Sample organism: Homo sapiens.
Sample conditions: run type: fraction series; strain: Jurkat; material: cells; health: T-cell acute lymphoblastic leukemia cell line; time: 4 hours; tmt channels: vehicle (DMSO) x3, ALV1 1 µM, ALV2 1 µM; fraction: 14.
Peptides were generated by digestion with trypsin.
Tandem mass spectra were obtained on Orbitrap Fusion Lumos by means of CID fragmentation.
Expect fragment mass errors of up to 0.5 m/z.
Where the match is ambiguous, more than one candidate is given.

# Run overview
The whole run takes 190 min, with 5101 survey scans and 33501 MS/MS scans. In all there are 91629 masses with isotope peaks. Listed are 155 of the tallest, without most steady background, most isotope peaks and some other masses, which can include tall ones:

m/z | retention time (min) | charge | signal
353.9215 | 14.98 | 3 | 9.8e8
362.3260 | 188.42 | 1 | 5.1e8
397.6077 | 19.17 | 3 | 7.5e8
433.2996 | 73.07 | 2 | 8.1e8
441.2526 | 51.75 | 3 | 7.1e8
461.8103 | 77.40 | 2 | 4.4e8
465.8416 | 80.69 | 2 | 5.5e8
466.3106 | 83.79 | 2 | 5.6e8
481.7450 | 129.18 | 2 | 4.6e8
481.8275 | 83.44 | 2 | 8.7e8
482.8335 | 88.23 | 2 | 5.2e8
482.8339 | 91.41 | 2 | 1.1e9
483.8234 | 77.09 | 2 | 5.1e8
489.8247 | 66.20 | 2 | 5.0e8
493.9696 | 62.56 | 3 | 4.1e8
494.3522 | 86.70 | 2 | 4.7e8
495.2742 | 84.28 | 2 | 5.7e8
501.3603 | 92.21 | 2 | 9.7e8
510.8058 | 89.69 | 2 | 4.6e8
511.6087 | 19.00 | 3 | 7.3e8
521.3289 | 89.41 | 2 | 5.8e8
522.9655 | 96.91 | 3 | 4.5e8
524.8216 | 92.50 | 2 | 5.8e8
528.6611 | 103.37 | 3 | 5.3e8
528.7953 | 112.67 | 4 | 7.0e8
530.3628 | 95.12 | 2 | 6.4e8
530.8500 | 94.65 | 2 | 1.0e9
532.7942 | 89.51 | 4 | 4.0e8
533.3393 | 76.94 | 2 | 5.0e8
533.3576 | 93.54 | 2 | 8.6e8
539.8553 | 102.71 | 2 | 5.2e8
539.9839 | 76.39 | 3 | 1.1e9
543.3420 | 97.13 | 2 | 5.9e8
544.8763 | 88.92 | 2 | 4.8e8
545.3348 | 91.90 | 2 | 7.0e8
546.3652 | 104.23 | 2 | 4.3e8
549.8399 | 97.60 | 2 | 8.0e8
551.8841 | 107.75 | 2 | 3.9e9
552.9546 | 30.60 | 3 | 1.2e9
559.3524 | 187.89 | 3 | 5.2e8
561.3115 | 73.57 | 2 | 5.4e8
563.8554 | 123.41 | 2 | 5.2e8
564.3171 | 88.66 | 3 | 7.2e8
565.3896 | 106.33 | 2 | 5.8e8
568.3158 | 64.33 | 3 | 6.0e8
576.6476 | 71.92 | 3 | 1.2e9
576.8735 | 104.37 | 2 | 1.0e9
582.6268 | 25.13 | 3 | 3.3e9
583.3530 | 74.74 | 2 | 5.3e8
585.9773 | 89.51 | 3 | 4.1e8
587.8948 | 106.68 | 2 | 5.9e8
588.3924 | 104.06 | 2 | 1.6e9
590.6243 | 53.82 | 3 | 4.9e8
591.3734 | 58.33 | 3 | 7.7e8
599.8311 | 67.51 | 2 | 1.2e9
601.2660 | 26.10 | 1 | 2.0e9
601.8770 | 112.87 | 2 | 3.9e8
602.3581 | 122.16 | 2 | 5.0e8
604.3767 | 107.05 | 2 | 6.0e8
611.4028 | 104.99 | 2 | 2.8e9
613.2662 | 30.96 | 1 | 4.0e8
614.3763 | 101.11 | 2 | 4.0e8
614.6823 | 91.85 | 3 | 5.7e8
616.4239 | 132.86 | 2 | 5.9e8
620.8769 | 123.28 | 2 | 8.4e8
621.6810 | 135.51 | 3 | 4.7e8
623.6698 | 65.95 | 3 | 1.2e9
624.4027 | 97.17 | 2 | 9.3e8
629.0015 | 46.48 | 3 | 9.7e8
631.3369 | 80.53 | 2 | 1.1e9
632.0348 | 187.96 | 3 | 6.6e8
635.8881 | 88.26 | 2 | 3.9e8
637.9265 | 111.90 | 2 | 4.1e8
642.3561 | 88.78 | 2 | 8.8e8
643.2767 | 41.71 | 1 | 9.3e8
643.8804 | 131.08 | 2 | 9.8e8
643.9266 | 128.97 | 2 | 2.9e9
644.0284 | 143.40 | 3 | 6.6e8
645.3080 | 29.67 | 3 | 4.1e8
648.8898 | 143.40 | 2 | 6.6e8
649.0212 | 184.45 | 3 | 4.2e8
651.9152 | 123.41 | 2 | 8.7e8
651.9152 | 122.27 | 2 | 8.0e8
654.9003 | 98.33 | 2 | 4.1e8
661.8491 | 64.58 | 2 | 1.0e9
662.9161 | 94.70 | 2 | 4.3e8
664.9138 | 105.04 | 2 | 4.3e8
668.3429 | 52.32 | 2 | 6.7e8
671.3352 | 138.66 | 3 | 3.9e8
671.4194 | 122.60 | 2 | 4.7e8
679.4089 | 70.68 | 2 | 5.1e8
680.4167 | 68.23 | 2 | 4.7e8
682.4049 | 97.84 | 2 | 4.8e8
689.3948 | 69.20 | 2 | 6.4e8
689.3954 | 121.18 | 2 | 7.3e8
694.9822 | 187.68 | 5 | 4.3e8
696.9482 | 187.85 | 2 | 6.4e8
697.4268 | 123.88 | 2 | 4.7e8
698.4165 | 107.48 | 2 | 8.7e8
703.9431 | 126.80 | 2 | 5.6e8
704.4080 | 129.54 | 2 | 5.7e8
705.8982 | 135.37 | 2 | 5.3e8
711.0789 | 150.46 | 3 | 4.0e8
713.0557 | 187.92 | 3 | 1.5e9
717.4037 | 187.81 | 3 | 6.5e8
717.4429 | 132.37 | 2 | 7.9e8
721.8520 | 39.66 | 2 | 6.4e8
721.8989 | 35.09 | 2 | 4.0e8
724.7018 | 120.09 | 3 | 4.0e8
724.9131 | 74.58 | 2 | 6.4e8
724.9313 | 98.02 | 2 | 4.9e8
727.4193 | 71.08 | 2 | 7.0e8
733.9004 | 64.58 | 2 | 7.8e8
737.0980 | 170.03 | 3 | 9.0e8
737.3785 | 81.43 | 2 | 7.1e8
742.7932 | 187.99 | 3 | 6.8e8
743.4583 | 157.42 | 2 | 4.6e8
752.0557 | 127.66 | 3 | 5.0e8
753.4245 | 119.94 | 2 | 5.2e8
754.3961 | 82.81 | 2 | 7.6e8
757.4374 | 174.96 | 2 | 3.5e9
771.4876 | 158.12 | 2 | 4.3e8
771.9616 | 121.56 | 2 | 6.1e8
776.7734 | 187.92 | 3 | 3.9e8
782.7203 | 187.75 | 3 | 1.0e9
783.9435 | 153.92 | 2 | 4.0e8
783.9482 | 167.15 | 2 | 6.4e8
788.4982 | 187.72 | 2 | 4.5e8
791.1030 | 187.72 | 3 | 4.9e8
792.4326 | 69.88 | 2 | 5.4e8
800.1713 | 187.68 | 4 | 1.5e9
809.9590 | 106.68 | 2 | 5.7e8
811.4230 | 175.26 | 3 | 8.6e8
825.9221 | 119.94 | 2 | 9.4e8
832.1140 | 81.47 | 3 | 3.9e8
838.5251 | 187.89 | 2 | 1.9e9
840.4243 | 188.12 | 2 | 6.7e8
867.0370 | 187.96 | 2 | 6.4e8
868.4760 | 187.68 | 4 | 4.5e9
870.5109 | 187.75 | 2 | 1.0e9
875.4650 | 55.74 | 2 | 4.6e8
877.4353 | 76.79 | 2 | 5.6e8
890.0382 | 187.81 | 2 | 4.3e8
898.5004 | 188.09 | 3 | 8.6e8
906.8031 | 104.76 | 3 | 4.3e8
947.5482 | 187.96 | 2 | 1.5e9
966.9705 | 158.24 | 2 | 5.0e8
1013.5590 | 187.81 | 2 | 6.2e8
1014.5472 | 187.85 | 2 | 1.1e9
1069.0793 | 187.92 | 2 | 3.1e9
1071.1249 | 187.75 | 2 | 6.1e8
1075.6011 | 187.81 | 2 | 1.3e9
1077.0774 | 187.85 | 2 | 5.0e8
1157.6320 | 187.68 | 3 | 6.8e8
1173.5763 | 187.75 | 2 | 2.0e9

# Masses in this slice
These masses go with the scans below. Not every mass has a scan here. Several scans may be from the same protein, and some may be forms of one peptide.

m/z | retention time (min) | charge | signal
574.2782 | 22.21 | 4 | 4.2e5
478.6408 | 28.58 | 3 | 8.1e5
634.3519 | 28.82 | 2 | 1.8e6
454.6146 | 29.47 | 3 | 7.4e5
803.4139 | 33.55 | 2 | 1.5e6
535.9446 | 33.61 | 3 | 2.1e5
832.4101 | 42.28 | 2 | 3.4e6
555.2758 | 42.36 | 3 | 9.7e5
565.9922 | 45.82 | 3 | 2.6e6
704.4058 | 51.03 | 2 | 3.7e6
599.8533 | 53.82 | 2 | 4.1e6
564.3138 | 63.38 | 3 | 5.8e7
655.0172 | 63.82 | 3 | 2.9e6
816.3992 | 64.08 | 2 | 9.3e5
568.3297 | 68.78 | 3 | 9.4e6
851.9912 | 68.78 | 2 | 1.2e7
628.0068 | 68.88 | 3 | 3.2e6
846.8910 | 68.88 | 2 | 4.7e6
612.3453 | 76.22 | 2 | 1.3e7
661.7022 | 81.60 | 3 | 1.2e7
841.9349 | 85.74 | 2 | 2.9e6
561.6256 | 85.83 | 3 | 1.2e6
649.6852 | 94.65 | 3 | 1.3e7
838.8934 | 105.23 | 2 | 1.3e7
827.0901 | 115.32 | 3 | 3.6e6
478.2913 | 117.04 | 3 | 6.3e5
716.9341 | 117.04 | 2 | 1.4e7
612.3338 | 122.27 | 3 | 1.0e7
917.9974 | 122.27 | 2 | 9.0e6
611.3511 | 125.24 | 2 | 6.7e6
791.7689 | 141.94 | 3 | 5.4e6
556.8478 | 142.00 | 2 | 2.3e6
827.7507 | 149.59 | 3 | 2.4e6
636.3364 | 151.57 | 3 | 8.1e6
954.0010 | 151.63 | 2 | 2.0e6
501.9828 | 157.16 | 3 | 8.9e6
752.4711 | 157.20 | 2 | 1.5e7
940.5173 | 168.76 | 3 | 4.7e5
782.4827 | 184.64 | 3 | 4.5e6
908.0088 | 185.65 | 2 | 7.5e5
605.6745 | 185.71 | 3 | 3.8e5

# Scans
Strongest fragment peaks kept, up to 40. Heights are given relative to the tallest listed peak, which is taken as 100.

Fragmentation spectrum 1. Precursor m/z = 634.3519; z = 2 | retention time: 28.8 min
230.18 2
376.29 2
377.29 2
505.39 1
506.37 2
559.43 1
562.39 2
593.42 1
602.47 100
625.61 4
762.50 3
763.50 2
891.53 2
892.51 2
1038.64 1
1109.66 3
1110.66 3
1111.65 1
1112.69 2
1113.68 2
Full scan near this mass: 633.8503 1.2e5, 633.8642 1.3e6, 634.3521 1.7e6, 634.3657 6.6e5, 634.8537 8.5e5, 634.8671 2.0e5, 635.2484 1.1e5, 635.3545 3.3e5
What each peak is:
376.29 → y1
505.39 → y2
562.39 → y3
762.50 → y5
891.53 → y6
763.50 → b5
892.51 → b6
625.61 → p-H2O^2
Candidate: [TMT6plex]-M[Oxidation]ESLGEK[TMT6plex]
Certainty: fairly high
Also possible: -
From: Isoform 3 of Glutaminase kidney isoform, mitochondrial (GLS, O94925-3)

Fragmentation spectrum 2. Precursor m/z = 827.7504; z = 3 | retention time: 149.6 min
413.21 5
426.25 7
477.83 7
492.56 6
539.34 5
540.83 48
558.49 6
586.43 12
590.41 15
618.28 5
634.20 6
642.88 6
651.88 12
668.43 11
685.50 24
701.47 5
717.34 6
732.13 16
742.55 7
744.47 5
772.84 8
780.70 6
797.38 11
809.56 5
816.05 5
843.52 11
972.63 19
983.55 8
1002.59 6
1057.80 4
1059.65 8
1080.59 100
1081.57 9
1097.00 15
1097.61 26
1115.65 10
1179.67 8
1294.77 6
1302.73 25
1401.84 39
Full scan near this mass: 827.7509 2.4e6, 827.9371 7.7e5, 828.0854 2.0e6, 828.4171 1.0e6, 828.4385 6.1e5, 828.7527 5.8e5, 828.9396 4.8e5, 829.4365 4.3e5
What each peak is:
426.25 → y3
539.34 → y4
668.43 → y5
797.38 → y6
983.55 → y7
1080.59 → y8
540.83 → y8^2
1179.67 → y9
590.41 → y9^2
1294.77 → y10
586.43 → b3
685.50 → b4
742.55 → b5
843.52 → b6
972.63 → b7
1059.65 → b8
1302.73 → b10
651.88 → b10^2
1401.84 → b11
701.47 → b11^2
1097.00 → b17^2
642.88 → b10-H2O^2
558.49 → a3
1081.57 → y8 iso1
Candidate: [TMT6plex]-GIWVGTESQDVPWEELHNR
Certainty: high
Also possible: -
From: Fanconi anemia group F protein (FANCF, Q9NPI8)

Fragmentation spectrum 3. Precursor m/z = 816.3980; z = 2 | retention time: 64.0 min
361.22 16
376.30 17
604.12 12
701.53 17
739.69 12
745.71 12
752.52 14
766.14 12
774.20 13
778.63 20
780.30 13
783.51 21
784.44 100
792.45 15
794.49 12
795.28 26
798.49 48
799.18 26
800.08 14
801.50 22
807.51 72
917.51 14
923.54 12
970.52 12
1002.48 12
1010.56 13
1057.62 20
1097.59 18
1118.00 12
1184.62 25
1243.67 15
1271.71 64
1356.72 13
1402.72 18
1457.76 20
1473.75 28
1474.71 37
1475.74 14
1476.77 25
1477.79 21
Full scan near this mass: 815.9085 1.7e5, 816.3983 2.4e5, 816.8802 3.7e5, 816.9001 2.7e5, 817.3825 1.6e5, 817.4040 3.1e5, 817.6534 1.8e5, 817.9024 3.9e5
What each peak is:
923.54 → y8
1010.56 → y9
1097.59 → y10
1184.62 → y11
1271.71 → y12
361.22 → b1
970.52 → b8
1057.62 → b9
1243.67 → b10
1356.72 → b11
1457.76 → b12
807.51 → p-H2O^2
Candidate: [TMT6plex]-MSSSSSSSSWLTR
Certainty: high
Also possible: -
From: Emerin (EMD, P50402)

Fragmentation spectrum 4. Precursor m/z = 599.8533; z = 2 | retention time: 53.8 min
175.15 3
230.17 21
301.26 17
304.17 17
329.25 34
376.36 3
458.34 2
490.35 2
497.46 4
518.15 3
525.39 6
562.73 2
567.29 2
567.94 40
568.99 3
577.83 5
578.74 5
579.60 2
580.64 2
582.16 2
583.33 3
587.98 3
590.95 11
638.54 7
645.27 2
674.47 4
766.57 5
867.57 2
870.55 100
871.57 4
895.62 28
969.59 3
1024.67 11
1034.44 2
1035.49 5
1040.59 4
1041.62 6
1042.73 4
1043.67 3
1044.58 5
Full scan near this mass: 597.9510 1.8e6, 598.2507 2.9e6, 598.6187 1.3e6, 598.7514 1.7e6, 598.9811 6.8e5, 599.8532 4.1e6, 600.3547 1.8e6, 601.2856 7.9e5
What each peak is:
175.15 → y1
304.17 → y2
674.47 → y5
870.55 → y7
329.25 → b1
525.39 → b3
638.54 → b4
766.57 → b5
895.62 → b6
1024.67 → b7
301.26 → a1
497.46 → a3
867.57 → a6
590.95 → p-H2O^2
871.57 → y7 iso1
Candidate: [TMT6plex]-VPVIQEER
Certainty: high
Also possible: -
From: Non-structural maintenance of chromosomes element 4 homolog A (NSMCE4A, Q9NXX6)

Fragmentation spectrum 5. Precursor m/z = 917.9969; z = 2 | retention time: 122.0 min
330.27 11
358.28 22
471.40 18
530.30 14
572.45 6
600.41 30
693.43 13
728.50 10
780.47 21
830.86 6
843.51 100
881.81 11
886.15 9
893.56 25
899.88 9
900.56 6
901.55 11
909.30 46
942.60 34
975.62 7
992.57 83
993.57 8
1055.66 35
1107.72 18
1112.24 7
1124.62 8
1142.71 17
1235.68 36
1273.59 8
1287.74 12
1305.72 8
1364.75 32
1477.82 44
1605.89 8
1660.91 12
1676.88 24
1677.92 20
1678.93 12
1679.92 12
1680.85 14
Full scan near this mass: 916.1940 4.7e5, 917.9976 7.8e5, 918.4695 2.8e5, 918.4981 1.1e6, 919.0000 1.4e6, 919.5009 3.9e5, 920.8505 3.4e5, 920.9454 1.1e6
What each peak is:
530.30 → y4
693.43 → y5
780.47 → y6
893.56 → y7
992.57 → y8
1107.72 → y9
1235.68 → y10
1364.75 → y11
1477.82 → y12
358.28 → b1
471.40 → b2
600.41 → b3
728.50 → b4
843.51 → b5
942.60 → b6
1055.66 → b7
1142.71 → b8
1305.72 → b9
1660.91 → b12
975.62 → y8-NH3
1124.62 → b8-H2O
1287.74 → b9-H2O
330.27 → a1
572.45 → a3
909.30 → p-H2O^2
993.57 → y8 iso1
Candidate: [TMT6plex]-QLEQDVLSYQNLR
Certainty: high
Also possible: -
From: CDK5 regulatory subunit-associated protein 2 (CDK5RAP2, Q96SN8)

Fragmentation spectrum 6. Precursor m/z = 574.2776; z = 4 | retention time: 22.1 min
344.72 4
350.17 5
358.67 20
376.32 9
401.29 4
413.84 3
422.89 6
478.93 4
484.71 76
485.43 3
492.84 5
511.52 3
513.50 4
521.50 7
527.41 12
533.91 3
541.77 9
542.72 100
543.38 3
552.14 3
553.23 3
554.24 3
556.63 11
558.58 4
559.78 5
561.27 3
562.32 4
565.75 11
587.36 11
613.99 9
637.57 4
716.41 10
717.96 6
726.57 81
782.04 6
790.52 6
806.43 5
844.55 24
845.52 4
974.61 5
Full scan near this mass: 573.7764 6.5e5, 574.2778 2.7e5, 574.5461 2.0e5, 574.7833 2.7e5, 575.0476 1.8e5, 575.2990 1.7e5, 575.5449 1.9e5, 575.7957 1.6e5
What each peak is: -
Candidate: unknown

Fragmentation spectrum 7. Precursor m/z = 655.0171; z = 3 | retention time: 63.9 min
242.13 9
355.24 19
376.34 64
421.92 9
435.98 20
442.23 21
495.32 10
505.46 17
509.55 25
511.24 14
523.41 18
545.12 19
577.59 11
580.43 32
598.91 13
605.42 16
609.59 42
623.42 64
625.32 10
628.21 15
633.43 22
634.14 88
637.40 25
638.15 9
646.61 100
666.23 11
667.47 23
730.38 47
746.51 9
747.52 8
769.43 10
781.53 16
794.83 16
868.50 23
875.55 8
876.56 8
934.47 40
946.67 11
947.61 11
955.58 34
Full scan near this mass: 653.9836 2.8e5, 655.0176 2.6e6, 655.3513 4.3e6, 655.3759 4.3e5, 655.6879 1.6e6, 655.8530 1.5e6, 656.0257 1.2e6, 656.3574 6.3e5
What each peak is:
376.34 → y1
505.46 → y2
633.43 → y3
746.51 → y4
875.55 → y5
946.67 → y6
435.98 → b5^2
509.55 → b6^2
545.12 → b7^2
609.59 → b8^2
666.23 → b9^2
Candidate: [TMT6plex]-EVQM[Oxidation]HFAELQEK[TMT6plex]
Certainty: high
Also possible: -
From: Centromere protein F (CENPF, P49454)

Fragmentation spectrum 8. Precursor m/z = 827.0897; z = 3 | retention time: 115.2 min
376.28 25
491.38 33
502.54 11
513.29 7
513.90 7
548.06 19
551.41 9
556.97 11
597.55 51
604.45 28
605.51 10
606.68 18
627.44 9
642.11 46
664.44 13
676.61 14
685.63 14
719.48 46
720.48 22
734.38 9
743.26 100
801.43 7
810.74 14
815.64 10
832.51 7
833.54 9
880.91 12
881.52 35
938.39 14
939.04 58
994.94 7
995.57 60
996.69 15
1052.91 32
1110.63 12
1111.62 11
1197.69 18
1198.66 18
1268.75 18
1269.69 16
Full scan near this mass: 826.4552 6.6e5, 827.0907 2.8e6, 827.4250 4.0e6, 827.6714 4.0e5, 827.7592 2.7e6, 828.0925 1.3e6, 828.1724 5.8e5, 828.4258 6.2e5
What each peak is:
376.28 → y1
491.38 → y2
604.45 → y3
719.48 → y4
832.51 → y5
995.57 → y6
1110.63 → y7
1197.69 → y8
1268.75 → y9
551.41 → b3
664.44 → b4
513.29 → b7^2
556.97 → b8^2
606.68 → b9^2
642.11 → b10^2
685.63 → b11^2
743.26 → b12^2
880.91 → b14^2
938.39 → b15^2
994.94 → b16^2
1052.91 → b17^2
597.55 → b9-H2O^2
676.61 → b11-H2O^2
605.51 → y3 iso1
720.48 → y4 iso1
996.69 → y6 iso1
1269.69 → y9 iso1
Candidate: [TMT6plex]-SPHISNC[Carbamidomethyl]SVASDYLDLDK[TMT6plex]
Certainty: high
Also possible: -
From: RAD51-associated protein 1 (RAD51AP1, Q96B01)

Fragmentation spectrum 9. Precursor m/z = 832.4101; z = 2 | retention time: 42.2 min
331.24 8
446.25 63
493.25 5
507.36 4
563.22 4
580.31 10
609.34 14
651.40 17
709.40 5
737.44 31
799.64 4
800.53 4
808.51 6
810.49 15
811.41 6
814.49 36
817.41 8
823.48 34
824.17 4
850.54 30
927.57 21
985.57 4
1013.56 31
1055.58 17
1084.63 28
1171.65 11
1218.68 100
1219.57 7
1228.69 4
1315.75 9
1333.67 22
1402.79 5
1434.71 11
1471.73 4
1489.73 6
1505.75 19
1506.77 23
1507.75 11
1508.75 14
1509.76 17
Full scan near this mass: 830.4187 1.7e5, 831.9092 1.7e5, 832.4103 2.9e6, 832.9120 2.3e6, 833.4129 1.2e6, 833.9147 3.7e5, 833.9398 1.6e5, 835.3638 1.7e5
What each peak is:
493.25 → y5
580.31 → y6
651.40 → y7
814.49 → y8
927.57 → y9
1055.58 → y10
1218.68 → y11
1333.67 → y12
446.25 → b2
609.34 → b3
737.44 → b4
850.54 → b5
1013.56 → b6
1084.63 → b7
1171.65 → b8
1228.69 → b9
1315.75 → b10
1402.79 → b11
1489.73 → b12
563.22 → y6-NH3
1471.73 → b12-H2O
709.40 → a4
985.57 → a6
823.48 → p-H2O^2
1219.57 → y11 iso1
Candidate: [TMT6plex]-TDYQLYASGSSSR
Certainty: high
Also possible: -
From: TAF5-like RNA polymerase II p300/CBP-associated factor-associated factor 65 kDa subunit 5L (TAF5L, O75529)

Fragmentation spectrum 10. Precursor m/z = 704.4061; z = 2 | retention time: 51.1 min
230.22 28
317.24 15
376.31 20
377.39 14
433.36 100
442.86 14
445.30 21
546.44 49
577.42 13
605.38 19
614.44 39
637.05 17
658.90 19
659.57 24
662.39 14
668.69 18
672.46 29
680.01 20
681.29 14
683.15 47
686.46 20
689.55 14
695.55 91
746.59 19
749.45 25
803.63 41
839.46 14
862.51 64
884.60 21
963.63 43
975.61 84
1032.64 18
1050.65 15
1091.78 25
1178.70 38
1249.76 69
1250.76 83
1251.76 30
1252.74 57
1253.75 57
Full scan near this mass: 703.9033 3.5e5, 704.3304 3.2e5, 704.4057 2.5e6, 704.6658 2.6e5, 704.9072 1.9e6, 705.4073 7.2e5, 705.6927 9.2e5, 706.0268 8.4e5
What each peak is:
376.31 → y1
433.36 → y2
546.44 → y3
659.57 → y4
746.59 → y5
803.63 → y6
963.63 → y7
1091.78 → y8
317.24 → b1
445.30 → b2
605.38 → b3
662.39 → b4
749.45 → b5
862.51 → b6
975.61 → b7
1032.64 → b8
577.42 → a3
695.55 → p-H2O^2
Candidate: [TMT6plex]-SQC[Carbamidomethyl]GSLIGK[TMT6plex]
Certainty: high
Also possible: -
From: Poly(rC)-binding protein 2 (PCBP2, Q15366) (or a close relative)

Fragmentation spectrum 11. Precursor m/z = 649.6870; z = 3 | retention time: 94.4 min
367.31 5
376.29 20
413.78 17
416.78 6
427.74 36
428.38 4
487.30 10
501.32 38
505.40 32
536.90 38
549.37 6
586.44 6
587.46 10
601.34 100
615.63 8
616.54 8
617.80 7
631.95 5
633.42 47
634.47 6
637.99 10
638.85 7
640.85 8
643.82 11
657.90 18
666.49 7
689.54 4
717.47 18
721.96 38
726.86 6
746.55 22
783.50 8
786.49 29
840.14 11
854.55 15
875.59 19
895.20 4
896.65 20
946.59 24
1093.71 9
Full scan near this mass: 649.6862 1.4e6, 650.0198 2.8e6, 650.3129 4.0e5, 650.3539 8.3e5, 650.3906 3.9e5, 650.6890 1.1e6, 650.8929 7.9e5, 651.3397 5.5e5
Compared with scan 7, this peptide measures about 15.99 Da lighter. Recurring here: scan 7's y1, y2, y3, y4, y5 and y6. Moved by the same mass, divided by the ion's charge: that scan's b5^2 to 427.74, b6^2 to 501.32, b7^2 to 536.90, b8^2 to 601.34, b9^2 to 657.90.
What each peak is:
376.29 → y1
505.40 → y2
633.42 → y3
746.55 → y4
875.59 → y5
946.59 → y6
1093.71 → y7
586.44 → b3
717.47 → b4
854.55 → b5
427.74 → b5^2
501.32 → b6^2
536.90 → b7^2
601.34 → b8^2
657.90 → b9^2
721.96 → b10^2
487.30 → y2-H2O
689.54 → a4
643.82 → p-H2O^3
634.47 → y3 iso1
Candidate: [TMT6plex]-EVQMHFAELQEK[TMT6plex]
Certainty: high
Also possible: -
From: Centromere protein F (CENPF, P49454)

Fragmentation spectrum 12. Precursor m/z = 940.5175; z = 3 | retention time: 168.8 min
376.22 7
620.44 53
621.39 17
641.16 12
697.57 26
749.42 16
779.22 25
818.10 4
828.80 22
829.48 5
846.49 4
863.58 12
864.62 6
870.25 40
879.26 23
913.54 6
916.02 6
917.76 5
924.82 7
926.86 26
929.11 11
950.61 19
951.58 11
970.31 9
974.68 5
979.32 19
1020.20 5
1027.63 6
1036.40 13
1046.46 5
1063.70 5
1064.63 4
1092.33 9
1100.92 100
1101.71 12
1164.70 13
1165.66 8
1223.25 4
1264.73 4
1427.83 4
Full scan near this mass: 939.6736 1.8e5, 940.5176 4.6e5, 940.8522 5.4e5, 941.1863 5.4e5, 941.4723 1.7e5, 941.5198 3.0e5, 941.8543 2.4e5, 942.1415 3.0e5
What each peak is:
376.22 → y1
620.44 → y3
749.42 → y4
863.58 → y5
950.61 → y6
1063.70 → y7
1164.70 → y8
1020.20 → y16^2
641.16 → b10^2
697.57 → b11^2
779.22 → b12^2
828.80 → b13^2
879.26 → b14^2
979.32 → b16^2
1036.40 → b17^2
1100.92 → b18^2
846.49 → y5-NH3
870.25 → b14-H2O^2
970.31 → b16-H2O^2 or y15^2
621.39 → y3 iso1
864.62 → y5 iso1
951.58 → y6 iso1
1165.66 → y8 iso1
Candidate: [TMT6plex]-IHTVTVDNGNIYVTLSNEPFK[TMT6plex]
Certainty: high
Also possible: -
From: Rieske domain-containing protein (RFESD, Q8TAC1)

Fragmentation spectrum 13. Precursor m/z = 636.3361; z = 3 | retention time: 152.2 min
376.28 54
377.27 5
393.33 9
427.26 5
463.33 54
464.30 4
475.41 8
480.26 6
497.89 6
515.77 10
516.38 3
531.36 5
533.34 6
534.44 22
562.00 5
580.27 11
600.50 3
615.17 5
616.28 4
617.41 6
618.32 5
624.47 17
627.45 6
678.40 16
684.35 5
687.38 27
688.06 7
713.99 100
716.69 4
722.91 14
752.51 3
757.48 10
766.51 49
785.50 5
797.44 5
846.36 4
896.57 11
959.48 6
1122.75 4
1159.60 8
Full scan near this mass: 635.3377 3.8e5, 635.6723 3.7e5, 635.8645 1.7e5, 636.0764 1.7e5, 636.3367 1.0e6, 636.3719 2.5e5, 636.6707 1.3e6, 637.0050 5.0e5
What each peak is:
376.28 → y1
463.33 → y2
534.44 → y3
531.36 → y8^2
475.41 → b3
846.36 → b6
959.48 → b7
480.26 → b7^2
515.77 → b8^2
1159.60 → b9
580.27 → b9^2
687.38 → b11^2
722.91 → b12^2
766.51 → b13^2
516.38 → y3-H2O
617.41 → y4-H2O
678.40 → b11-H2O^2
713.99 → b12-H2O^2
757.48 → b13-H2O^2 or b5-H2O
377.27 → y1 iso1
464.30 → y2 iso1
Candidate: [TMT6plex]-TGSY[Phospho]GALAEITASK[TMT6plex]
Certainty: fairly high
Also possible: -
From: Protein phosphatase 1 regulatory subunit 12A (PPP1R12A, O14974)

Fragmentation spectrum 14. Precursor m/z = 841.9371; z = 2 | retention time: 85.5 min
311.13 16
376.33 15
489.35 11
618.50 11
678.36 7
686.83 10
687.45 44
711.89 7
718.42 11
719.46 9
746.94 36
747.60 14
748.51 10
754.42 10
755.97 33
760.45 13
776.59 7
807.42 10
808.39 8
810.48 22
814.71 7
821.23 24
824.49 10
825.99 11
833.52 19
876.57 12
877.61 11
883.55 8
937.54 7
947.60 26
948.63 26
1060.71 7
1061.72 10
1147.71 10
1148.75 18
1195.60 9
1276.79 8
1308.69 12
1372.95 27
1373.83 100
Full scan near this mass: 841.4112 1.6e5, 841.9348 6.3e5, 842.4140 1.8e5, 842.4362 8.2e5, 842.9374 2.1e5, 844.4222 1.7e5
What each peak is:
376.33 → y1
489.35 → y2
618.50 → y3
747.60 → y4
876.57 → y5
947.60 → y6
1060.71 → y7
1147.71 → y8
1372.95 → y10
311.13 → b2
807.42 → b7
718.42 → b6-H2O
Candidate: [Acetyl]-MHPQSLAEEEIK[TMT6plex]
Certainty: high
Also possible: -
From: Isoform 5 of MYND-type zinc finger-containing chromatin reader ZMYND8 (ZMYND8, Q9ULU4-5) (or a close relative)

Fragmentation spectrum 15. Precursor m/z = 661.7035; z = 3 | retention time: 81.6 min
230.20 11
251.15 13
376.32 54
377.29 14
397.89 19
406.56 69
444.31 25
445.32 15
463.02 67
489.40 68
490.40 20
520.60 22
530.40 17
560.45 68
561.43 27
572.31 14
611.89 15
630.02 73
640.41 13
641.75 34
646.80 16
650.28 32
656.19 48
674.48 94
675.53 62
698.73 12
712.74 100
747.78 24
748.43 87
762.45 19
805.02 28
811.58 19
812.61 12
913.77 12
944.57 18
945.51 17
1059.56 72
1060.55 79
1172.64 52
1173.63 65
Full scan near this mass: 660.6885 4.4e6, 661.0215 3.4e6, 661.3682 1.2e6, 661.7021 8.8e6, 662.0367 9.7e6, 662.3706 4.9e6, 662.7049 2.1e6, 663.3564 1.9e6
What each peak is:
376.32 → y1
489.40 → y2
560.45 → y3
674.48 → y4
811.58 → y5
463.02 → y6^2
520.60 → y7^2
650.28 → y10^2
444.31 → b2
572.31 → b3
944.57 → b7
1059.56 → b8
530.40 → b8^2
1172.64 → b9
712.74 → b11^2
747.78 → b12^2
377.29 → y1 iso1
490.40 → y2 iso1
561.43 → y3 iso1
812.61 → y5 iso1
Candidate: [TMT6plex]-VDQLGSDDIHNALK[TMT6plex]
Certainty: high
Also possible: -
From: AT-rich interactive domain-containing protein 5B (ARID5B, Q14865)

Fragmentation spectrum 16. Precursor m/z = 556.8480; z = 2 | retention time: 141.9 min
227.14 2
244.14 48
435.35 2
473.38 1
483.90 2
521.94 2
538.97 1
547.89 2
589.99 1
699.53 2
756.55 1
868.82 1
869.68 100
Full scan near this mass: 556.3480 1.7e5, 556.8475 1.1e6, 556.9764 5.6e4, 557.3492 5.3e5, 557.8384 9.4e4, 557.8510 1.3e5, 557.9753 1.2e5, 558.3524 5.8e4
What each peak is:
244.14 → y2
756.55 → b6
869.68 → b7
547.89 → p-H2O^2
Candidate: [TMT6plex]-AITIAGIPQ
Certainty: medium
Also possible: -
From: Poly(rC)-binding protein 2 (PCBP2, Q15366), if the peptide is right

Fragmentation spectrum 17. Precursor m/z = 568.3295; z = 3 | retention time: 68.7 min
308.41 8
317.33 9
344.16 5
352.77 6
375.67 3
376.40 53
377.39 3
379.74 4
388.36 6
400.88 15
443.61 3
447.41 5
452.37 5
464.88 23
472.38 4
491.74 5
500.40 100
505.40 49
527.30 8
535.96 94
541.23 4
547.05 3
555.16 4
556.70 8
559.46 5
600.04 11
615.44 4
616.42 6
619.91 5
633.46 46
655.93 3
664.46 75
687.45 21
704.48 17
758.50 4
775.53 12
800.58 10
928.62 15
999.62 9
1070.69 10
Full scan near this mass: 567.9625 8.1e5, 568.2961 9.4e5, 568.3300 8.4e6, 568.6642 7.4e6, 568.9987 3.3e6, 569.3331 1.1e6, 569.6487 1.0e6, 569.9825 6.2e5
What each peak is:
376.40 → y1
505.40 → y2
633.46 → y3
317.33 → y3^2
704.48 → y4
352.77 → y4^2
775.53 → y5
388.36 → y5^2
452.37 → y6^2
472.38 → b2
559.46 → b3
687.45 → b4
800.58 → b5
400.88 → b5^2
928.62 → b6
464.88 → b6^2
999.62 → b7
500.40 → b7^2
1070.69 → b8
535.96 → b8^2
600.04 → b9^2
664.46 → b10^2
615.44 → y3-H2O
758.50 → y5-NH3
377.39 → y1 iso1
Candidate: [TMT6plex]-ELSQLQAAQEK[TMT6plex]
Certainty: high
Also possible: -
From: Centromere protein F (CENPF, P49454)

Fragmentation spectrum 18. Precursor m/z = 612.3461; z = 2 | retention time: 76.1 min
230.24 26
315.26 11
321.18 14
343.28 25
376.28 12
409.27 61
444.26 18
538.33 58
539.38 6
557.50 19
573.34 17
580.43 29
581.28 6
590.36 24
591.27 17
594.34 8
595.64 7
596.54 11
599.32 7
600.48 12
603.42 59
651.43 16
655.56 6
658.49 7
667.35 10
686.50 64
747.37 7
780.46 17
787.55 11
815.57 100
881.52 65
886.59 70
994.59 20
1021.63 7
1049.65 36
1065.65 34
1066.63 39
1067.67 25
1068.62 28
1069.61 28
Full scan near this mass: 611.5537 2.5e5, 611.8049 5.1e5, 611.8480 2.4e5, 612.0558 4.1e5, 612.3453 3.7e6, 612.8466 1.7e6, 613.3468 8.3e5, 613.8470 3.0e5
What each peak is:
409.27 → y3
538.33 → y4
667.35 → y5
780.46 → y6
881.52 → y7
343.28 → b1
444.26 → b2
557.50 → b3
686.50 → b4
815.57 → b5
886.59 → b6
1049.65 → b7
321.18 → y2-NH3
315.26 → a1
658.49 → a4
787.55 → a5
1021.63 → a7
603.42 → p-H2O^2
Candidate: [TMT6plex]-LTLEEAYR
Certainty: high
Also possible: -
From: CDK5 regulatory subunit-associated protein 2 (CDK5RAP2, Q96SN8)

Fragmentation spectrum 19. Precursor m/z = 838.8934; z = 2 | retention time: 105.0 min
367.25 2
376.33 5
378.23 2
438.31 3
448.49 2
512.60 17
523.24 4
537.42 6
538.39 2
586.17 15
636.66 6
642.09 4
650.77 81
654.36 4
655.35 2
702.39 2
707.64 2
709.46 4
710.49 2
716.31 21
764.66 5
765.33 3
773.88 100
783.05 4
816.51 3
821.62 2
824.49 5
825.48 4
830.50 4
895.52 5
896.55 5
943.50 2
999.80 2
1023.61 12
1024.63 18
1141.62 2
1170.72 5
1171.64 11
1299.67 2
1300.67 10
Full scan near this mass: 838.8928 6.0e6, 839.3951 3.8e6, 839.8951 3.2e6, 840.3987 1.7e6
What each peak is:
378.23 → y3
654.36 → y5
367.25 → b1
438.31 → b2
537.42 → b3
709.46 → b5
824.49 → b6
895.52 → b7
1023.61 → b8
512.60 → b8^2
1170.72 → b9
586.17 → b9^2
1299.67 → b10
650.77 → b10^2
716.31 → b11^2
765.33 → y6-NH3
538.39 → b3 iso1
710.49 → b5 iso1
Candidate: [TMT6plex]-HAVGDDAQFEMDI
Certainty: high
Also possible: -
From: Eukaryotic translation initiation factor 4E-binding protein 2 (EIF4EBP2, Q13542)

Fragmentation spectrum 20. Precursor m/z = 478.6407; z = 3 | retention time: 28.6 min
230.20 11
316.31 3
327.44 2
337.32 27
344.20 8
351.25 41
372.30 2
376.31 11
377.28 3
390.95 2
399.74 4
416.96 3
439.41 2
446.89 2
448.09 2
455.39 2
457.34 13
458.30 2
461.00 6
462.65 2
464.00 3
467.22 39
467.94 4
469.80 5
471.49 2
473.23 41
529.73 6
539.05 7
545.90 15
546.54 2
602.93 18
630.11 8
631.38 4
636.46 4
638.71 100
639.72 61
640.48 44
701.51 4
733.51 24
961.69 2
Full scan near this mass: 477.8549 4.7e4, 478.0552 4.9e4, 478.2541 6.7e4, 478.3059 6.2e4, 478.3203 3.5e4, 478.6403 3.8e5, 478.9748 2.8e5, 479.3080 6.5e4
What each peak is:
376.31 → y1
733.51 → y2
467.22 → y4^2
539.05 → y6^2
630.11 → b4
701.51 → b5
351.25 → b5^2
377.28 → y1 iso1
Candidate: [TMT6plex]-QGSQAK[TMT6plex]K[TMT6plex]
Certainty: low
Also possible: -
From: Protein FAM193B (FAM193B, Q96PV7), if the peptide is right

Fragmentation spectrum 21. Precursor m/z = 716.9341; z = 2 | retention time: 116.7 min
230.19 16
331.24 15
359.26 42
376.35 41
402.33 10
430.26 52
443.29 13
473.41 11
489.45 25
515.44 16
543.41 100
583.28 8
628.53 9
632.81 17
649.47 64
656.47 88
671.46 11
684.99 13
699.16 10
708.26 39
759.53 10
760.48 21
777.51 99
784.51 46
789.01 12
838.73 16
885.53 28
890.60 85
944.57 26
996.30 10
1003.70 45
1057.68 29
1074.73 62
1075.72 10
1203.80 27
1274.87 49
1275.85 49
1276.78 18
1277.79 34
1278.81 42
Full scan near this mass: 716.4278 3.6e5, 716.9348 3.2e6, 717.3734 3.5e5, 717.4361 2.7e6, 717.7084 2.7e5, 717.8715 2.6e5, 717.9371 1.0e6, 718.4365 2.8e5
What each peak is:
376.35 → y1
489.45 → y2
649.47 → y3
777.51 → y4
890.60 → y5
1003.70 → y6
1074.73 → y7
359.26 → b1
430.26 → b2
543.41 → b3
656.47 → b4
784.51 → b5
944.57 → b6
1057.68 → b7
759.53 → y4-H2O
760.48 → y4-NH3
331.24 → a1
402.33 → a2
515.44 → a3
628.53 → a4
708.26 → p-H2O^2
1075.72 → y7 iso1
Candidate: [TMT6plex]-EALIQC[Carbamidomethyl]LK[TMT6plex]
Certainty: high
Also possible: -
From: CDK5 regulatory subunit-associated protein 2 (CDK5RAP2, Q96SN8)

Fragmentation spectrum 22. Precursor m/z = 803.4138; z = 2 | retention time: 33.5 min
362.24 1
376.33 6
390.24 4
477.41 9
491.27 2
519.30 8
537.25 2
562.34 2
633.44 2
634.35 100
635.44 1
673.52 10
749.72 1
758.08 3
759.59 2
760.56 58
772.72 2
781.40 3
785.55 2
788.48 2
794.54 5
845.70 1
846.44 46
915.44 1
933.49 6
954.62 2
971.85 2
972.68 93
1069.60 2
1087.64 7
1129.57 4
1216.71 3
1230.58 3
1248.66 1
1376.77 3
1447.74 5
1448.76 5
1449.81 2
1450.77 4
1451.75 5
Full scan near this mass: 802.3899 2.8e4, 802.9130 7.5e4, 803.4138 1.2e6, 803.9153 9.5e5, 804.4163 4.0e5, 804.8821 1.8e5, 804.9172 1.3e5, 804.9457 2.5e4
What each peak is:
376.33 → y1
477.41 → y2
673.52 → y4
760.56 → y5
972.68 → y7
1087.64 → y8
1216.71 → y9
390.24 → b1
519.30 → b2
634.35 → b3
846.44 → b5
933.49 → b6
1129.57 → b8
1230.58 → b9
954.62 → y7-H2O
1069.60 → y8-H2O
915.44 → b6-H2O
362.24 → a1
491.27 → a2
794.54 → p-H2O^2
635.44 → b3 iso1
Candidate: [TMT6plex]-C[Carbamidomethyl]EDPDSPVTK[TMT6plex]
Certainty: high
Also possible: -
From: tRNA-specific adenosine deaminase 1 (ADAT1, Q9BUB4)

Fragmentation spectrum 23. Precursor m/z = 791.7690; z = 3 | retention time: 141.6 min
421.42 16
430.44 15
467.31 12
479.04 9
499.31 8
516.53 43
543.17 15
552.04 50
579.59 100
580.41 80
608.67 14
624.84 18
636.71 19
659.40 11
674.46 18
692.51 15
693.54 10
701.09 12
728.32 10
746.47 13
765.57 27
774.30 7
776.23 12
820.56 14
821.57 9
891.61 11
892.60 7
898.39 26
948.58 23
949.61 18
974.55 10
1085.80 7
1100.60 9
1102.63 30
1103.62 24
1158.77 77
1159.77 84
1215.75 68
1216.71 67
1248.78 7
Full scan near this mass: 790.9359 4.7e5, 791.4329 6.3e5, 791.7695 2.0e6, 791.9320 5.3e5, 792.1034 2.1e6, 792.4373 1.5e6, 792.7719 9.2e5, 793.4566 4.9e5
What each peak is:
692.51 → y6
820.56 → y7
891.61 → y8
948.58 → y9
1158.77 → y11
636.71 → y12^2
467.31 → y14^3
499.31 → b3
659.40 → b4
746.47 → b5
430.44 → b6^2
974.55 → b7
516.53 → b8^2
1102.63 → b9
552.04 → b9^2
1215.75 → b10
608.67 → b10^2
898.39 → b16^2
674.46 → y6-H2O
579.59 → y5 or y11^2
821.57 → y7 iso1
892.60 → y8 iso1
949.61 → y9 iso1
1103.62 → b9 iso1
Candidate: [TMT6plex]-APTC[Carbamidomethyl]SLDGALPLGAQIPAVHR
Certainty: high
Also possible: -
From: FH1/FH2 domain-containing protein 1 (FHOD1, Q9Y613)

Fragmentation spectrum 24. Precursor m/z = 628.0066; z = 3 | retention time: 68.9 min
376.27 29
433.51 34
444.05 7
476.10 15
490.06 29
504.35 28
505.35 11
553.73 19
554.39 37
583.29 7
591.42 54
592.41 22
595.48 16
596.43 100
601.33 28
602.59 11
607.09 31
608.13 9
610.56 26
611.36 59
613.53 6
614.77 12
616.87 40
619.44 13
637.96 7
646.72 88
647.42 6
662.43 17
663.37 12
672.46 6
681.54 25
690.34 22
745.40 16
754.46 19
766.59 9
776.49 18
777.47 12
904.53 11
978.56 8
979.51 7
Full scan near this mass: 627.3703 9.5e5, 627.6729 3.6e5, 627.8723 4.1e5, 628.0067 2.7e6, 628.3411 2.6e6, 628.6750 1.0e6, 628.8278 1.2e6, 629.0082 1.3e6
What each peak is:
376.27 → y1
504.35 → y2
591.42 → y3
662.43 → y4
776.49 → y5
904.53 → y6
583.29 → y8^2
433.51 → b5^2
978.56 → b6
490.06 → b6^2
553.73 → b7^2
646.72 → b9^2
647.42 → y9-H2O^2
690.34 → a4 or b10^2
505.35 → y2 iso1
592.41 → y3 iso1
Candidate: [TMT6plex]-FHGM[Oxidation]FLQNASQK[TMT6plex]
Certainty: high
Also possible: -
From: TAF5-like RNA polymerase II p300/CBP-associated factor-associated factor 65 kDa subunit 5L (TAF5L, O75529)

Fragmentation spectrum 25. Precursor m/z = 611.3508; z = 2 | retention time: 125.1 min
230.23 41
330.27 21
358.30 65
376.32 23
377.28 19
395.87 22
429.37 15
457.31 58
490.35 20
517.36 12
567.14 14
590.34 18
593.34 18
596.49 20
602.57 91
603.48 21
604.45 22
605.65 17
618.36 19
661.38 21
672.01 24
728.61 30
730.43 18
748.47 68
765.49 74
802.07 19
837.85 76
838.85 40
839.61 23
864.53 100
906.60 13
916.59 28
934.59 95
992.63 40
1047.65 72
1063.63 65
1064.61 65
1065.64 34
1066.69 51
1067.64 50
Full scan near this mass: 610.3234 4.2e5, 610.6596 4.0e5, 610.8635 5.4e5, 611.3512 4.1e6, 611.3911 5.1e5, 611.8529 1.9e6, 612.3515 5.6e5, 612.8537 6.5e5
What each peak is:
618.36 → y5
765.49 → y6
864.53 → y7
358.30 → b1
457.31 → b2
604.45 → b3
661.38 → b4
748.47 → b5
934.59 → b6
1047.65 → b7
730.43 → b5-H2O
916.59 → b6-H2O
330.27 → a1
429.37 → a2
906.60 → a6
602.57 → p-H2O^2
Candidate: [TMT6plex]-QVFGSWIR
Certainty: high
Also possible: -
From: tRNA-specific adenosine deaminase 1 (ADAT1, Q9BUB4)

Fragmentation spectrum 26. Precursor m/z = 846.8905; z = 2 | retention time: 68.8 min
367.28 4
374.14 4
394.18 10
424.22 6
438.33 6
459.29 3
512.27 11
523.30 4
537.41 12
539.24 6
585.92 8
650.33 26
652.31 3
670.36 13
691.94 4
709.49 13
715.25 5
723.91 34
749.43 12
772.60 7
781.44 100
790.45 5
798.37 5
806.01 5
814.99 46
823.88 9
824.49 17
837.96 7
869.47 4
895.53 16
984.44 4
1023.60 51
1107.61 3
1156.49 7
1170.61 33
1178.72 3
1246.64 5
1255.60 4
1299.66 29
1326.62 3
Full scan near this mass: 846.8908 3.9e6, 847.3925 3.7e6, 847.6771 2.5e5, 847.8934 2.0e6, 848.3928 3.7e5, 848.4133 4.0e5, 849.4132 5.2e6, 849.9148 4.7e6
Against scan 19, this peptide measures about 15.99 Da heavier. The peaks in common include that scan's b6, b7, b8, b8^2, b9, b9^2, b10 and b10^2. Shifted by that mass, divided by the ion's charge: that scan's b11^2 to 723.91, y3 to 394.18, y5 to 670.36.
What each peak is:
394.18 → y3
523.30 → y4
670.36 → y5
798.37 → y6
869.47 → y7
984.44 → y8
1156.49 → y10
1255.60 → y11
1326.62 → y12
367.28 → b1
438.33 → b2
537.41 → b3
709.49 → b5
824.49 → b6
895.53 → b7
1023.60 → b8
512.27 → b8^2
1170.61 → b9
585.92 → b9^2
1299.66 → b10
650.33 → b10^2
723.91 → b11^2
781.44 → b12^2
652.31 → y5-H2O
837.96 → p-H2O^2
Candidate: [TMT6plex]-HAVGDDAQFEM[Oxidation]DI
Certainty: high
Also possible: -
From: Eukaryotic translation initiation factor 4E-binding protein 2 (EIF4EBP2, Q13542)

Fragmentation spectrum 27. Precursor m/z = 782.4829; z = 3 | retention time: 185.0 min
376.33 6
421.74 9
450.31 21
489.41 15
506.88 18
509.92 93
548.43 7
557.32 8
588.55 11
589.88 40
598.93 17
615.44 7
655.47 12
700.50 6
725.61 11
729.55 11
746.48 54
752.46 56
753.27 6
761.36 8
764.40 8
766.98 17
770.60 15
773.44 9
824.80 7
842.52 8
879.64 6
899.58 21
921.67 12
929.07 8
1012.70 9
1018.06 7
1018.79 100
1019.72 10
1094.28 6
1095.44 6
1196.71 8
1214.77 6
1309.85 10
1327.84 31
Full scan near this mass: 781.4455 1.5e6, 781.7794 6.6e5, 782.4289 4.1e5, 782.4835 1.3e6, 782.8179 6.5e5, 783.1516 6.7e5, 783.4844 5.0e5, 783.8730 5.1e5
What each peak is:
376.33 → y1
489.41 → y2
588.55 → y3
725.61 → y4
824.80 → y5
921.67 → y6
1018.79 → y7
509.92 → y7^2
615.44 → b4
729.55 → b5
842.52 → b6
899.58 → b7
450.31 → b7^2
1012.70 → b8
506.88 → b8^2
557.32 → b9^2
1214.77 → b10
1327.84 → b11
761.36 → b13^2
879.64 → b15^2
929.07 → b16^2
548.43 → b9-H2O^2
1196.71 → b10-H2O
598.93 → b10-H2O^2
1309.85 → b11-H2O
655.47 → b11-H2O^2
752.46 → y12^2 or b13-H2O^2
1019.72 → y7 iso1
Candidate: [TMT6plex]-SNAINIGLTTLPPVHVIK[TMT6plex]
Certainty: high
Also possible: -
From: FH1/FH2 domain-containing protein 1 (FHOD1, Q9Y613)

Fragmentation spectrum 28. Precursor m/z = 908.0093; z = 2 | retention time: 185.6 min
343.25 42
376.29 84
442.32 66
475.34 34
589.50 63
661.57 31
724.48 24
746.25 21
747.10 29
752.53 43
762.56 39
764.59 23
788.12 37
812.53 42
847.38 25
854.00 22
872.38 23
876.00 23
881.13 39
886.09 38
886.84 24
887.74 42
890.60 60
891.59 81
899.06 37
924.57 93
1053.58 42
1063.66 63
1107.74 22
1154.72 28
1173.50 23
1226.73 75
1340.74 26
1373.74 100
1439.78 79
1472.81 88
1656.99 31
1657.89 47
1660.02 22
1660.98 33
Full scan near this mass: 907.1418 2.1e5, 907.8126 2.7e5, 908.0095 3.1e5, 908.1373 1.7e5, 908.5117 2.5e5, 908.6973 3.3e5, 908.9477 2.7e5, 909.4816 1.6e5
What each peak is:
376.29 → y1
475.34 → y2
661.57 → y3
762.56 → y4
891.59 → y5
1063.66 → y7
1226.73 → y8
1373.74 → y9
1472.81 → y10
343.25 → b1
442.32 → b2
589.50 → b3
752.53 → b4
924.57 → b6
1053.58 → b7
1154.72 → b8
1340.74 → b9
1439.78 → b10
724.48 → a4
899.06 → p-H2O^2
Candidate: [TMT6plex]-IVFYGDETWVK[TMT6plex]
Certainty: high
Also possible: -
From: GPI ethanolamine phosphate transferase 2, catalytic subunit (PIGG, Q5H8A4)

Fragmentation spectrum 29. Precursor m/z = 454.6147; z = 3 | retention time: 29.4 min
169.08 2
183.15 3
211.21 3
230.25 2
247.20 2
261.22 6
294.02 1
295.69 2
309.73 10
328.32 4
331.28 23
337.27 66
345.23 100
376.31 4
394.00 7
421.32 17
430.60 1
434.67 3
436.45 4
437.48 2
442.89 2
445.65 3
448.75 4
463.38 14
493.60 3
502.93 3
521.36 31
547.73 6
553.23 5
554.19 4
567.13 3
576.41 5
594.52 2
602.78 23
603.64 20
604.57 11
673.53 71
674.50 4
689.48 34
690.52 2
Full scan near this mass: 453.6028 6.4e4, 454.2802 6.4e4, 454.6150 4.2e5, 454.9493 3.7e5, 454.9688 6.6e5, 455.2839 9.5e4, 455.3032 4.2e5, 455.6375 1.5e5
What each peak is:
376.31 → y1
463.38 → y2
576.41 → y3
673.53 → y4
337.27 → y4^2
421.32 → y6^2
521.36 → b3
261.22 → b3^2
309.73 → b4^2
689.48 → b5
345.23 → b5^2
394.00 → b6^2
328.32 → y4-H2O^2
674.50 → y4 iso1
690.52 → b5 iso1
Candidate: [TMT6plex]-GPHPAPLSK[TMT6plex]
Certainty: high
Also possible: -
From: CDK5 regulatory subunit-associated protein 2 (CDK5RAP2, Q96SN8)

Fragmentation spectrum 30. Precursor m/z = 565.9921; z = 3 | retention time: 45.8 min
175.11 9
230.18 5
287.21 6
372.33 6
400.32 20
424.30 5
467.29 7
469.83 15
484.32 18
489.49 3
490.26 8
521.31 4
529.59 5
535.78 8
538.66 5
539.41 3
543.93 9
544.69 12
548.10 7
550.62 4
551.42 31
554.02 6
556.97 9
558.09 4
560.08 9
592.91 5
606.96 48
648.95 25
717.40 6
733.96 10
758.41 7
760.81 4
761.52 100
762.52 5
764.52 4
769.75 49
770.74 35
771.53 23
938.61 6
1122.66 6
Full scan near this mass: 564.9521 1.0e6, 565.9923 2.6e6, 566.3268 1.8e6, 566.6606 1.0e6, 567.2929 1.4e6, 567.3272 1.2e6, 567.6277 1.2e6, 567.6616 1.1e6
What each peak is:
175.11 → y1
484.32 → y4
938.61 → y6
469.83 → y6^2
648.95 → y9^2
287.21 → b1
400.32 → b2
758.41 → b5
606.96 → b7^2
761.52 → b10^2
467.29 → y4-NH3
372.33 → a2
560.08 → p-H2O^3
Candidate: [TMT6plex]-GLPC[Carbamidomethyl]TPK[TMT6plex]PPDR
Certainty: high
Also possible: -
From: Separin (ESPL1, Q14674)

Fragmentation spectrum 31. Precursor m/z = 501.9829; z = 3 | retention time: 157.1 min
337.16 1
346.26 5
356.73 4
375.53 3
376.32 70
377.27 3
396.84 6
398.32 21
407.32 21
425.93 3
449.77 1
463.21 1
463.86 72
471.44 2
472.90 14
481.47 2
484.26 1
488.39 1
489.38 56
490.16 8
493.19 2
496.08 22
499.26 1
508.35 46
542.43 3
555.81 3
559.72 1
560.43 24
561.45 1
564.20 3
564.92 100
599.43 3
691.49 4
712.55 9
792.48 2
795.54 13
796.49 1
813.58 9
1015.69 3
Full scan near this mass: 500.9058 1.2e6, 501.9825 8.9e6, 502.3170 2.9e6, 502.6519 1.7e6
What each peak is:
376.32 → y1
489.38 → y2
560.43 → y3
691.49 → y4
346.26 → y4^2
396.84 → y5^2
599.43 → b4
712.55 → b5
356.73 → b5^2
813.58 → b6
407.32 → b6^2
1015.69 → b8
508.35 → b8^2
564.92 → b9^2
471.44 → y2-H2O
795.54 → b6-H2O
398.32 → b6-H2O^2
463.86 → b7-H2O^2
555.81 → b9-H2O^2
472.90 → b7^2 or y7-H2O^2
496.08 → p-H2O^3
377.27 → y1 iso1
561.45 → y3 iso1
Candidate: [TMT6plex]-AIQGLTMALK[TMT6plex]
Certainty: high
Also possible: -
From: CDK5 regulatory subunit-associated protein 2 (CDK5RAP2, Q96SN8)

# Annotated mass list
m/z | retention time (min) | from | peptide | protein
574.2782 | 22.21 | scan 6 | unassigned | -
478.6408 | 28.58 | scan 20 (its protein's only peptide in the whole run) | [TMT6plex]-QGSQAK[TMT6plex]K[TMT6plex] (uncertain) | FAM193B, if the peptide is right (rests on one peptide)
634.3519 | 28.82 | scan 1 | [TMT6plex]-M[Oxidation]ESLGEK[TMT6plex] | GLS
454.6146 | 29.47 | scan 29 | [TMT6plex]-GPHPAPLSK[TMT6plex] | CDK5RAP2
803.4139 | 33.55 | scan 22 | [TMT6plex]-C[Carbamidomethyl]EDPDSPVTK[TMT6plex] | ADAT1
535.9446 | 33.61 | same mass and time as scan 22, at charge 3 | [TMT6plex]-C[Carbamidomethyl]EDPDSPVTK[TMT6plex] | ADAT1
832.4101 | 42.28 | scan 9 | [TMT6plex]-TDYQLYASGSSSR | TAF5L
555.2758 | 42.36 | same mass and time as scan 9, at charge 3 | [TMT6plex]-TDYQLYASGSSSR | TAF5L
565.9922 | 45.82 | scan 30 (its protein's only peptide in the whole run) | [TMT6plex]-GLPC[Carbamidomethyl]TPK[TMT6plex]PPDR | ESPL1 (rests on one peptide)
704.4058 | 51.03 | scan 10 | [TMT6plex]-SQC[Carbamidomethyl]GSLIGK[TMT6plex] | PCBP2 (or a close relative)
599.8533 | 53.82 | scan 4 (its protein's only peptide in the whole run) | [TMT6plex]-VPVIQEER | NSMCE4A (rests on one peptide)
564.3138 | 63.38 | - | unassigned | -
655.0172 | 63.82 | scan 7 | [TMT6plex]-EVQM[Oxidation]HFAELQEK[TMT6plex] | CENPF
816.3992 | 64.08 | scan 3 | [TMT6plex]-MSSSSSSSSWLTR | EMD
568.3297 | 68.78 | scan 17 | [TMT6plex]-ELSQLQAAQEK[TMT6plex] | CENPF
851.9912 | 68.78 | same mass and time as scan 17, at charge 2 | [TMT6plex]-ELSQLQAAQEK[TMT6plex] | CENPF
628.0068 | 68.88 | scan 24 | [TMT6plex]-FHGM[Oxidation]FLQNASQK[TMT6plex] | TAF5L
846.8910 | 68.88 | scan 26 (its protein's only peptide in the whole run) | [TMT6plex]-HAVGDDAQFEM[Oxidation]DI | EIF4EBP2 (rests on one peptide)
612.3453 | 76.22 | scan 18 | [TMT6plex]-LTLEEAYR | CDK5RAP2
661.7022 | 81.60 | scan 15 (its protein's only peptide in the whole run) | [TMT6plex]-VDQLGSDDIHNALK[TMT6plex] | ARID5B (rests on one peptide)
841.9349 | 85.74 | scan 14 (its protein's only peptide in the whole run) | [Acetyl]-MHPQSLAEEEIK[TMT6plex] | ZMYND8 (or a close relative) (rests on one peptide)
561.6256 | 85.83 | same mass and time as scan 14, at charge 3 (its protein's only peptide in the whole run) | [Acetyl]-MHPQSLAEEEIK[TMT6plex] | ZMYND8 (or a close relative) (rests on one peptide)
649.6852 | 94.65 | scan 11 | [TMT6plex]-EVQMHFAELQEK[TMT6plex] | CENPF
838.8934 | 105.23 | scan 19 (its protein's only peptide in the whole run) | [TMT6plex]-HAVGDDAQFEMDI | EIF4EBP2 (rests on one peptide)
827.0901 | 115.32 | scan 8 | [TMT6plex]-SPHISNC[Carbamidomethyl]SVASDYLDLDK[TMT6plex] | RAD51AP1
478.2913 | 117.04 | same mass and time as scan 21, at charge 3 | [TMT6plex]-EALIQC[Carbamidomethyl]LK[TMT6plex] | CDK5RAP2
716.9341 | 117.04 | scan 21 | [TMT6plex]-EALIQC[Carbamidomethyl]LK[TMT6plex] | CDK5RAP2
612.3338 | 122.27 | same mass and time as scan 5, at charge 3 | [TMT6plex]-QLEQDVLSYQNLR | CDK5RAP2
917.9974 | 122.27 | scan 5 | [TMT6plex]-QLEQDVLSYQNLR | CDK5RAP2
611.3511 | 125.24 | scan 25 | [TMT6plex]-QVFGSWIR | ADAT1
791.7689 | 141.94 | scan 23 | [TMT6plex]-APTC[Carbamidomethyl]SLDGALPLGAQIPAVHR | FHOD1
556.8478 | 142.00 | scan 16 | [TMT6plex]-AITIAGIPQ (uncertain) | PCBP2, if the peptide is right
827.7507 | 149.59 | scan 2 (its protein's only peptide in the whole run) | [TMT6plex]-GIWVGTESQDVPWEELHNR | FANCF (rests on one peptide)
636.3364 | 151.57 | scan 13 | [TMT6plex]-TGSY[Phospho]GALAEITASK[TMT6plex] | PPP1R12A
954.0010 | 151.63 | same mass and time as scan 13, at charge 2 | [TMT6plex]-TGSY[Phospho]GALAEITASK[TMT6plex] | PPP1R12A
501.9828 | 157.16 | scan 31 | [TMT6plex]-AIQGLTMALK[TMT6plex] | CDK5RAP2
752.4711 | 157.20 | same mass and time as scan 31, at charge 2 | [TMT6plex]-AIQGLTMALK[TMT6plex] | CDK5RAP2
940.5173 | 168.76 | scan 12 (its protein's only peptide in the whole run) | [TMT6plex]-IHTVTVDNGNIYVTLSNEPFK[TMT6plex] | RFESD (rests on one peptide)
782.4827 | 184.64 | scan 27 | [TMT6plex]-SNAINIGLTTLPPVHVIK[TMT6plex] | FHOD1
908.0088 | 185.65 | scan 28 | [TMT6plex]-IVFYGDETWVK[TMT6plex] | PIGG
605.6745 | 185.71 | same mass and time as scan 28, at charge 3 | [TMT6plex]-IVFYGDETWVK[TMT6plex] | PIGG

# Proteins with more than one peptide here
- Scans 5, 18, 21, 29 and 31: 5 peptides of CDK5 regulatory subunit-associated protein 2 (CDK5RAP2, Q96SN8). These scans cover residues 234-241, 319-328, 593-605, 1770-1778 and 1788-1795 of its 1893 residues.
- Scans 7, 11 and 17: 2 peptides of Centromere protein F (CENPF, P49454). These scans cover residues 1399-1410 and 2815-2825 of its 3114 residues.
- Scans 9 and 24: 2 peptides of TAF5-like RNA polymerase II p300/CBP-associated factor-associated factor 65 kDa subunit 5L (TAF5L, O75529). These scans cover residues 123-134 and 205-217 of its 589 residues.
- Scans 22 and 25: 2 peptides of tRNA-specific adenosine deaminase 1 (ADAT1, Q9BUB4). These scans cover residues 186-195 and 486-493 of its 502 residues.
- Scans 23 and 27: 2 peptides of FH1/FH2 domain-containing protein 1 (FHOD1, Q9Y613). These scans cover residues 40-60 and 700-717 of its 1164 residues.